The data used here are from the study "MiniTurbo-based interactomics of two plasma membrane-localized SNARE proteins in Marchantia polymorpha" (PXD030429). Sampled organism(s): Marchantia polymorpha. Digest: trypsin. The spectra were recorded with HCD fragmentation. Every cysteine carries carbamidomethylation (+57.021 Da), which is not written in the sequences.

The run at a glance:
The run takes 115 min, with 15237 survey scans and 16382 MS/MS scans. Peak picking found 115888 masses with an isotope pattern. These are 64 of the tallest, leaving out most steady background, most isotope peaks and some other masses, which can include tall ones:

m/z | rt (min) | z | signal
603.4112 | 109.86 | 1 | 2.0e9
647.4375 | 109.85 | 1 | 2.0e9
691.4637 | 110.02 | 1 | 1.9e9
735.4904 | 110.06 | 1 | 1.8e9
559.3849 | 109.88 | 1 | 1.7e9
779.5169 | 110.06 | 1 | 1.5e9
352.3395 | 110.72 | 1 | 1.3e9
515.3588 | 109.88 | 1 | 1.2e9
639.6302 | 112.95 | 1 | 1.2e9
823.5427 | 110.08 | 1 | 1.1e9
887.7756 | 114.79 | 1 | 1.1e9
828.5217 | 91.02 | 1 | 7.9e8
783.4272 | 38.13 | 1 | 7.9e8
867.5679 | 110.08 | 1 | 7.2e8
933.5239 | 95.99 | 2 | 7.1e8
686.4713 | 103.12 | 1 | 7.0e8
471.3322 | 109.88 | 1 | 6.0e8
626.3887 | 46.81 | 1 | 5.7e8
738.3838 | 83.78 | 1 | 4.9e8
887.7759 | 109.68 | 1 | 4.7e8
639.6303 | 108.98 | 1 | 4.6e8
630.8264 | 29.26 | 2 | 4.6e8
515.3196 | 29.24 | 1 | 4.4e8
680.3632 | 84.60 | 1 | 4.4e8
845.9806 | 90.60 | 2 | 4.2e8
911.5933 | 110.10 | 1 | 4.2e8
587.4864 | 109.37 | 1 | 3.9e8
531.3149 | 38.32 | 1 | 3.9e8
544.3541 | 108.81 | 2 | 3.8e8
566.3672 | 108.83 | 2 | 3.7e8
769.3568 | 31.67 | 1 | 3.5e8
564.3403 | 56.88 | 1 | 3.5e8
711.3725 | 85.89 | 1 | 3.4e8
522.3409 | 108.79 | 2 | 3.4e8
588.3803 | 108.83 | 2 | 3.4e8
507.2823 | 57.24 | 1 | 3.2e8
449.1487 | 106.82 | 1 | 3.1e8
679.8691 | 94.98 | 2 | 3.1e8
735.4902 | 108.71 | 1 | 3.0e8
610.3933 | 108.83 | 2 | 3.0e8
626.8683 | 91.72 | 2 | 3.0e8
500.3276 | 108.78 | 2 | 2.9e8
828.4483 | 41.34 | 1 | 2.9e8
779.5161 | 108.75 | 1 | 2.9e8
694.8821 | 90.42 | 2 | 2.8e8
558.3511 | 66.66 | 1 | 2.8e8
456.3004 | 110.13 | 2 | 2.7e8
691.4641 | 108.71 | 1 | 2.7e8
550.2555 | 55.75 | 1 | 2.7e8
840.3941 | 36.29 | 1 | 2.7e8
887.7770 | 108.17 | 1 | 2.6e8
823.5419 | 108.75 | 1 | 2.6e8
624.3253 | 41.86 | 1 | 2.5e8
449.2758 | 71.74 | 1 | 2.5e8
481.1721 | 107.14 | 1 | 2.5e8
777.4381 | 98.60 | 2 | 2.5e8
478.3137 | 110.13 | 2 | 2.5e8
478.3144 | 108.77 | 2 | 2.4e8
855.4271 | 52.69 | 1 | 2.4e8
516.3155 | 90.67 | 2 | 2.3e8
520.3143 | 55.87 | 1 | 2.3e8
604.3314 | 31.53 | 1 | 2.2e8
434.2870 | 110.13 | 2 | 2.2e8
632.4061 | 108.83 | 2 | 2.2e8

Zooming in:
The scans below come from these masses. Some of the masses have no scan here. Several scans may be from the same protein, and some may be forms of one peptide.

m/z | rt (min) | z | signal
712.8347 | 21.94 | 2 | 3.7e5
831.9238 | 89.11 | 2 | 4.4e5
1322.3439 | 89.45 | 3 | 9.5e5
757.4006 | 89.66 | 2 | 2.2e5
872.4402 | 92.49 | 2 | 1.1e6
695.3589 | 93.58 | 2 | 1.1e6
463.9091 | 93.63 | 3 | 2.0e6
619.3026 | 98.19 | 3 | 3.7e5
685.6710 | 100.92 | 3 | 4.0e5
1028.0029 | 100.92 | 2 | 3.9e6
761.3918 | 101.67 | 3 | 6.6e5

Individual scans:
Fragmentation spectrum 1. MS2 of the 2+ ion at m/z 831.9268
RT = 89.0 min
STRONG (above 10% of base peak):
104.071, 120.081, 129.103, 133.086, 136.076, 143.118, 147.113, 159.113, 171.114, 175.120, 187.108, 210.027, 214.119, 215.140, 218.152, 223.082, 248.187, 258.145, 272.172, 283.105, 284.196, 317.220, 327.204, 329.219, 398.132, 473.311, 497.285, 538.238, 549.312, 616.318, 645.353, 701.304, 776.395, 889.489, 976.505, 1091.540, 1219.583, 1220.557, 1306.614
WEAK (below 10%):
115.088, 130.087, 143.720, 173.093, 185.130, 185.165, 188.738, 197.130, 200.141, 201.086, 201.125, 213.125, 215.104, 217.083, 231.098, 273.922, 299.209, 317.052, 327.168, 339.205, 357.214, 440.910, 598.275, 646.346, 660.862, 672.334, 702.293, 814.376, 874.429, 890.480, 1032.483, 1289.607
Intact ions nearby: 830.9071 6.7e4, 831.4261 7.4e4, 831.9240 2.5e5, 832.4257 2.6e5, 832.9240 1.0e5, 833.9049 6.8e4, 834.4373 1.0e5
Ranked matches: {"SVAVSENSLMGDGVVAK": "90%"}
Fragment annotation: {"258.15": "b3", "187.11": "b2", "159.11": "a2", "1306.61": "y13", "327.20": "internal GVVA", "147.11": "y1", "776.40": "y8", "645.35": "y7", "218.15": "y2", "129.10": "y1-H2O", "329.22": "a4", "473.31": "y5", "317.22": "y3", "1219.58": "y12", "976.51": "y10", "889.49": "y9", "1289.61": "y13-NH3", "357.21": "b4", "201.13": "y2-NH3", "339.21": "b4-H2O", "130.09": "y1-NH3", "299.21": "y3-H2O", "200.14": "y2-H2O"}

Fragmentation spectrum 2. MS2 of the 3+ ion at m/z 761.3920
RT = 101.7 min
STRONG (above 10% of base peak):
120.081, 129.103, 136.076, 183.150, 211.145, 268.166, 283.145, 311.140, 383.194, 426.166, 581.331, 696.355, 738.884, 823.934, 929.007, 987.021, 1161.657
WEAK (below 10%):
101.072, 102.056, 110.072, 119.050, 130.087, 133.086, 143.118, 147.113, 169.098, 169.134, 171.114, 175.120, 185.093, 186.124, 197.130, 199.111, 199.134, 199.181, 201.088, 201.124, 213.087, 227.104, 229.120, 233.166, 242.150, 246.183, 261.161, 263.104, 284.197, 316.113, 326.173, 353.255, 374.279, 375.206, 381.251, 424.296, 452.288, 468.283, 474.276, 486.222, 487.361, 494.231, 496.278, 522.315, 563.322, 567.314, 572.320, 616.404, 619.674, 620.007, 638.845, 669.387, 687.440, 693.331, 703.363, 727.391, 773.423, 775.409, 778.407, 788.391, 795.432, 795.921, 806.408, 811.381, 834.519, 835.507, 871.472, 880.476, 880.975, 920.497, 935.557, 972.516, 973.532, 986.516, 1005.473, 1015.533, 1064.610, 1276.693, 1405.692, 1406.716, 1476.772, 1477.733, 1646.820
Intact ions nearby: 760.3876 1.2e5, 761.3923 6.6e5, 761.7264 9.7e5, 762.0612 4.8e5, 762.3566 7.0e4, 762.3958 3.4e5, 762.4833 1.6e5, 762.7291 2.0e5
Ranked matches: {"YFDPLGLAEDPETFAELKVK": "99%"}
Fragment annotation: {"136.08": "imm Y", "283.15": "a2", "120.08": "imm F", "1161.66": "y10", "929.01": "y17(2+)", "581.33": "y10(2+)", "426.17": "b3", "311.14": "b2", "183.15": "internal PL-CO", "129.10": "y1-H2O", "383.19": "internal DPLG", "823.93": "y15(2+)", "987.02": "y18(2+) iso1", "268.17": "internal PLG", "738.88": "y13(2+)", "211.15": "internal PL", "687.44": "y6", "381.25": "internal PLGL", "834.52": "y7", "986.52": "y18(2+)", "935.56": "y8", "147.11": "y1", "1476.77": "y13", "213.09": "internal DP", "143.12": "internal LG-CO", "468.28": "y8(2+)", "452.29": "internal PLGLA", "1276.69": "y11", "806.41": "b7", "227.10": "internal PE", "316.11": "internal AED", "487.36": "y4", "703.36": "y12(2+)", "374.28": "y3", "171.11": "internal LG", "616.40": "y5", "326.17": "internal DPL", "246.18": "y2", "871.47": "y16-H2O(2+)", "185.09": "internal DP-CO", "638.85": "y11(2+)", "880.98": "y16(2+) iso1", "102.06": "imm E", "201.09": "internal AE", "572.32": "y10-H2O(2+)", "263.10": "internal FD", "242.15": "internal GLA", "880.48": "y16(2+)", "620.01": "y17(3+) iso1", "788.39": "b7-H2O", "130.09": "y1-NH3", "795.43": "y14(2+)", "284.20": "internal LGL", "1064.61": "y9", "619.67": "y17(3+)", "693.33": "b6", "920.50": "y17-NH3(2+)"}

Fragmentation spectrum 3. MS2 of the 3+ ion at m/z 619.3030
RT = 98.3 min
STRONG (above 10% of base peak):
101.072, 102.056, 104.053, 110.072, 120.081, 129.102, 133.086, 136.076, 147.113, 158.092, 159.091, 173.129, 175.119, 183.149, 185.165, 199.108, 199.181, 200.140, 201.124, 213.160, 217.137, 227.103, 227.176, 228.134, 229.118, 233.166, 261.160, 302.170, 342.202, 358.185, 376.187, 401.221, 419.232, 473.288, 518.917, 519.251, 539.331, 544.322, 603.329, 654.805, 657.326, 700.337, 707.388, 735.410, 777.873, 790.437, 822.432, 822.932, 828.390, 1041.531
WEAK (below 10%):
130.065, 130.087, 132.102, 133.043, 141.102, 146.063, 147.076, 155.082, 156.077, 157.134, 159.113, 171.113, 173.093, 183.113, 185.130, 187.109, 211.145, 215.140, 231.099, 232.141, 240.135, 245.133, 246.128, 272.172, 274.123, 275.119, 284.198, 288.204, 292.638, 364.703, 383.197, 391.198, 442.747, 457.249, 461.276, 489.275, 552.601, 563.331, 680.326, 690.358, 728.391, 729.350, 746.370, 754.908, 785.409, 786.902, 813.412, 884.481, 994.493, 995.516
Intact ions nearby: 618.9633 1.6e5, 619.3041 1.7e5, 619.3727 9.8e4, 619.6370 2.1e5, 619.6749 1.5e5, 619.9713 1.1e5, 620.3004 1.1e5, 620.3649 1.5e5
Ranked matches: {"SITPEEAEDVKFFSEK": "90%"}
Fragment annotation: {"173.13": "a2", "129.10": "y1-H2O", "201.12": "b2", "120.08": "imm F", "777.87": "y13(2+)", "147.11": "y1", "102.06": "imm E", "828.39": "y14(2+)", "302.17": "b3", "519.25": "y13(3+) iso1", "657.33": "y5", "518.92": "y13(3+)", "442.75": "y7(2+)", "785.41": "y6", "729.35": "y12(2+)", "130.09": "y1-NH3", "183.11": "b2-H2O", "552.60": "y14(3+)", "173.09": "y3-H2O(2+)", "884.48": "y7"}

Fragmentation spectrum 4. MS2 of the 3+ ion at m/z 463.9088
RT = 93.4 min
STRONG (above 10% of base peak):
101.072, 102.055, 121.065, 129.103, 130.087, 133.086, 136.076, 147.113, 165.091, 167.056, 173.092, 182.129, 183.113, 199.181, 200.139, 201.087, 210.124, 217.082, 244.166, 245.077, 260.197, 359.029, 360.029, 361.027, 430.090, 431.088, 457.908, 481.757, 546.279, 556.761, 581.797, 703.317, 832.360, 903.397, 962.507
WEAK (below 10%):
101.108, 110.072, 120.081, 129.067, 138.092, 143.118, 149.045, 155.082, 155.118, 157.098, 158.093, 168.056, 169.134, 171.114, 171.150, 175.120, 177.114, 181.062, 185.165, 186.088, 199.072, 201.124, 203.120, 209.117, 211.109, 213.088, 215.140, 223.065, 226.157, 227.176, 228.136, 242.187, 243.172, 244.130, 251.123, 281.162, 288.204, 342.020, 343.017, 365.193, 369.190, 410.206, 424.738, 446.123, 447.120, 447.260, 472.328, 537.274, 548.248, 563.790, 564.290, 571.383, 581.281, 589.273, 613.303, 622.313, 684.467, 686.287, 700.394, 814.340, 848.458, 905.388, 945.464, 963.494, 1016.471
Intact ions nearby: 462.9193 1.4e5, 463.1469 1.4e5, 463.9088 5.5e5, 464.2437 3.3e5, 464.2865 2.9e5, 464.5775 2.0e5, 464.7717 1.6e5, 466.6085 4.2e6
Ranked matches: {"QVAENGYRPDLK": "99%"}
Fragment annotation: {"260.20": "y2", "556.76": "b10-H2O(2+)", "129.10": "y1-H2O", "147.11": "y1", "130.09": "y1-NH3", "581.80": "y10(2+)", "200.14": "a2", "481.76": "y8(2+)", "210.12": "b2-H2O", "457.91": "precursor-H2O(3+)", "102.06": "imm E", "101.07": "a1", "136.08": "imm Y", "546.28": "y9(2+)", "962.51": "y8", "537.27": "y9-H2O(2+)", "242.19": "y2-H2O", "211.11": "b2-NH3", "848.46": "y7", "281.16": "b3-H2O", "228.14": "b2", "410.21": "b4-H2O", "424.74": "y7(2+)", "613.30": "b11-H2O(2+)", "243.17": "y2-NH3", "101.11": "imm K", "369.19": "internal RPD", "622.31": "b11(2+)"}

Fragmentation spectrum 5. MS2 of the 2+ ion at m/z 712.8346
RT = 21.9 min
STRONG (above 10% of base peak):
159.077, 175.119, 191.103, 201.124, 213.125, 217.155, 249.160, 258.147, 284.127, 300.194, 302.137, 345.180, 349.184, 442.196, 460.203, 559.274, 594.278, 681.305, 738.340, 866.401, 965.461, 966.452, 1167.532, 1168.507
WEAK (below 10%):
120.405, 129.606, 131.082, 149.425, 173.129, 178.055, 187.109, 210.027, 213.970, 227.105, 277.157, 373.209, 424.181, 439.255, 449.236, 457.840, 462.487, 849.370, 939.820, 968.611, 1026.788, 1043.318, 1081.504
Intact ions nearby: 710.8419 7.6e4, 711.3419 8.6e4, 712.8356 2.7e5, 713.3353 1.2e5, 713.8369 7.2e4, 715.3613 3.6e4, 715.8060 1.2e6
Ranked matches: {"SAVSDVQGSSSASSR": "99%"}
Fragment annotation: {"866.40": "y9", "738.34": "y8", "1167.53": "y12", "159.08": "b2", "258.15": "b3", "442.20": "b5-H2O", "965.46": "y10", "302.14": "internal VSD", "460.20": "b5", "681.31": "y7", "559.27": "b6", "345.18": "b4", "349.18": "y3", "594.28": "y6", "175.12": "y1", "284.13": "internal VSD-H2O", "187.11": "internal VS", "849.37": "y9-NH3", "131.08": "a2"}

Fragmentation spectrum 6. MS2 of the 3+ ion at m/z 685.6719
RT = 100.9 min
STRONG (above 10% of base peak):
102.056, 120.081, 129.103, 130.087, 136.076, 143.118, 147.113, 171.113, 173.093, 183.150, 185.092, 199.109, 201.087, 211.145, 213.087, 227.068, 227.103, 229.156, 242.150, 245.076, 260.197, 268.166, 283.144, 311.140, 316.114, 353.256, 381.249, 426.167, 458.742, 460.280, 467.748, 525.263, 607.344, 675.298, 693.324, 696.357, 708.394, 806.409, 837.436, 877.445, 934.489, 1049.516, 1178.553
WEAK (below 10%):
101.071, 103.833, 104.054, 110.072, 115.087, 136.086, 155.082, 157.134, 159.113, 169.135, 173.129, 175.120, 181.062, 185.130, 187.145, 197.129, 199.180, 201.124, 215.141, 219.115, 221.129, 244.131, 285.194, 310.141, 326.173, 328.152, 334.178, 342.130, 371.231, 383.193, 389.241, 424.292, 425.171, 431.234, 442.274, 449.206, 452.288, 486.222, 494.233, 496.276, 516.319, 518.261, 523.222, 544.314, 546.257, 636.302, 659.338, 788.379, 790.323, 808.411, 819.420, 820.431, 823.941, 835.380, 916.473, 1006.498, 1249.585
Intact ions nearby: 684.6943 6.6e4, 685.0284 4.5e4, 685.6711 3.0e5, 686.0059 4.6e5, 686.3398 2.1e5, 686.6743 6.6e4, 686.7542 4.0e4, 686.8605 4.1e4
Compared with scan 2, this peptide measures about 227.16 Da lighter. Shared peaks include that scan's b2, b3, b6, b7 and y1. Shifted by that mass: scan 2's y4 to 260.20 (y2 here), y5 to 389.24 (y3 here), y6 to 460.28 (y4 here), y7 to 607.34 (y5 here), y8 to 708.39 (y6 here).
Ranked matches: {"YFDPLGLAEDPETFAELK": "99%"}
Fragment annotation: {"934.49": "y8", "467.75": "y8(2+)", "136.08": "imm Y", "201.09": "internal AE", "120.08": "imm F", "806.41": "b7", "708.39": "y6", "316.11": "internal AED", "693.32": "b6", "173.09": "internal AE-CO", "260.20": "y2", "102.06": "imm E", "183.15": "internal PL-CO", "283.14": "a2", "1049.52": "y9", "227.10": "internal PE", "129.10": "y1-H2O", "147.11": "y1", "426.17": "b3", "268.17": "internal PLG", "607.34": "y5", "837.44": "y7", "460.28": "y4", "381.25": "internal PLGL", "199.11": "internal PE-CO", "211.15": "internal PL", "1178.55": "y10", "171.11": "internal LG", "227.07": "internal ED-H2O", "458.74": "y8-H2O(2+)", "213.09": "internal DP", "877.45": "b8", "245.08": "internal ED", "311.14": "b2", "242.15": "internal GLA", "185.09": "internal DP-CO", "675.30": "internal PETFAE", "130.09": "y1-NH3", "143.12": "internal LG-CO", "525.26": "y9(2+)", "389.24": "y3", "1249.59": "y11", "383.19": "internal DPLG", "185.13": "internal LA", "328.15": "internal PET", "371.23": "y3-H2O", "157.13": "internal LA-CO", "342.13": "internal EDP", "449.21": "internal ETFA", "310.14": "internal PET-H2O", "636.30": "b5", "523.22": "b4", "916.47": "y8-H2O", "819.42": "y7-H2O", "452.29": "internal PLGLA", "326.17": "internal DPL", "546.26": "internal PETFA", "219.12": "internal FA", "1006.50": "b9"}

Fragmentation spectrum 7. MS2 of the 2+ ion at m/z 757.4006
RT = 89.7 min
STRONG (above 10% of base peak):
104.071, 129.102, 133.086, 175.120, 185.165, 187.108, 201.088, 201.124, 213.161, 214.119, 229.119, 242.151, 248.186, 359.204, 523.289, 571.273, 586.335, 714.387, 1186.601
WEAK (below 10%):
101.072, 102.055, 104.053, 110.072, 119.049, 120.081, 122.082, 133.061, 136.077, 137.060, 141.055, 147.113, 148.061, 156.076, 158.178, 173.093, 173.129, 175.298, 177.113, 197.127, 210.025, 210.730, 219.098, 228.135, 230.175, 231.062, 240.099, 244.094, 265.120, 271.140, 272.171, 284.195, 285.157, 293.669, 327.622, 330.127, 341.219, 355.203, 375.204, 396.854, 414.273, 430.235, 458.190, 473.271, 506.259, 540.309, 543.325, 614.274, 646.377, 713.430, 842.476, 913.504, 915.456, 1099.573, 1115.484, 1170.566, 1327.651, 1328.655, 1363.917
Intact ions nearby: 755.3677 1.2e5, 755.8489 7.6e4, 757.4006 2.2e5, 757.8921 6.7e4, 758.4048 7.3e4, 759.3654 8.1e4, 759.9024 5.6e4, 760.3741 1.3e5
Ranked matches: {"DLVSGEAEAVAISPR": "99%"}
Fragment annotation: {"229.12": "b2", "201.12": "a2", "1186.60": "y12", "359.20": "y3", "175.12": "y1", "543.33": "y5", "1099.57": "y11", "913.50": "y9", "102.06": "imm E", "713.43": "y7", "842.48": "y8", "272.17": "y2"}

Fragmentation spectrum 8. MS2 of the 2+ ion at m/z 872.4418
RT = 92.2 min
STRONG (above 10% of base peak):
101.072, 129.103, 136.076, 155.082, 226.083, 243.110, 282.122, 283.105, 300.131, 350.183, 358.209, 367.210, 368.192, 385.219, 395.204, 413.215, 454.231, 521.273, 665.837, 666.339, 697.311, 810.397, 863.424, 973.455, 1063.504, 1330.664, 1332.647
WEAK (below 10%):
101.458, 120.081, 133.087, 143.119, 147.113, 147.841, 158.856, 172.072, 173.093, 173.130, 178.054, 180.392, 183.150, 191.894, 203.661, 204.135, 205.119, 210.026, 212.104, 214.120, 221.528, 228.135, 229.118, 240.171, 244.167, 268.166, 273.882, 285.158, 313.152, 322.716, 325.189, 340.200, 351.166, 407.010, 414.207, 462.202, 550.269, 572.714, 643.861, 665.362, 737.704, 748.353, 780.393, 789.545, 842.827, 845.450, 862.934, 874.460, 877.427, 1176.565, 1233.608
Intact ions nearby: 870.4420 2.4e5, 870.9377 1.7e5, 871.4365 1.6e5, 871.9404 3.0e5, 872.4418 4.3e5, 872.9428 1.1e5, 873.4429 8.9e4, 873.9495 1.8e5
Ranked matches: {"QNGLPGIGEGGELYPGGK isolated at M+1": "99%"}
Fragment annotation: {"358.21": "y4", "300.13": "b3", "1330.66": "y14", "413.22": "b4", "666.34": "y14(2+) iso1", "243.11": "b2", "1063.50": "y11", "665.84": "y14(2+)", "385.22": "a4", "101.07": "a1", "395.20": "b4-H2O", "283.11": "b3-NH3", "863.42": "precursor-NH3(2+)", "129.10": "y1-H2O", "521.27": "y5", "454.23": "internal PGIGE", "155.08": "internal PG", "282.12": "b3-H2O", "226.08": "b2-NH3", "136.08": "imm Y", "172.07": "internal NG", "268.17": "internal GLP", "1233.61": "y13", "862.93": "precursor-H2O(2+)", "147.11": "y1", "285.16": "internal NGL", "212.10": "internal PGG", "340.20": "y4-H2O", "325.19": "internal GLPG", "550.27": "b6-NH3", "204.14": "y2", "228.14": "internal GIG"}

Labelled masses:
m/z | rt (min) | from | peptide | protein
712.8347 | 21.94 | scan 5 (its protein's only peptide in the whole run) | SAVSDVQGSSSASSR | RING-type domain-containing protein (A0AAF6APY2) (rests on one peptide)
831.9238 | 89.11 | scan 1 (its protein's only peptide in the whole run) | SVAVSENSLMGDGVVAK | Uncharacterized protein (A0A176VJN6) (rests on one peptide)
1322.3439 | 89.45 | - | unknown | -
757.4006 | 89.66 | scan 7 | DLVSGEAEAVAISPR | Uncharacterized protein (A0A176W0C1)
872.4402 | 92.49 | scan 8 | QNGLPGIGEGGELYPGGK isolated at M+1 | Chlorophyll a-b binding protein, chloroplastic (A0A176W6J9)
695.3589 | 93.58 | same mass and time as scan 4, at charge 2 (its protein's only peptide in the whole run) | QVAENGYRPDLK | Ribosomal eL28/Mak16 domain-containing protein (A0AAF6AUP7) (rests on one peptide)
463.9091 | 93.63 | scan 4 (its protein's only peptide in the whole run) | QVAENGYRPDLK | Ribosomal eL28/Mak16 domain-containing protein (A0AAF6AUP7) (rests on one peptide)
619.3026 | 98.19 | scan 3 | SITPEEAEDVKFFSEK | Uncharacterized protein (A0A176W0C1)
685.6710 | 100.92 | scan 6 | YFDPLGLAEDPETFAELK | Chlorophyll a-b binding protein, chloroplastic (A0A176W6J9)
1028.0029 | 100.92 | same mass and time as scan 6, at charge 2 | YFDPLGLAEDPETFAELK | Chlorophyll a-b binding protein, chloroplastic (A0A176W6J9)
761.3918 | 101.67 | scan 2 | YFDPLGLAEDPETFAELKVK | Chlorophyll a-b binding protein, chloroplastic (A0A176W6J9)

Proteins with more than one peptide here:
- Scans 2, 6 and 8: 3 peptides of Chlorophyll a-b binding protein, chloroplastic (AXG93_1062s1170, A0A176W6J9). These scans cover residues 202-239 of its 292 residues.
- Scans 3 and 7: 2 peptides of Uncharacterized protein (AXG93_815s1620, A0A176W0C1). These scans cover residues 415-430 and 576-590 of its 973 residues.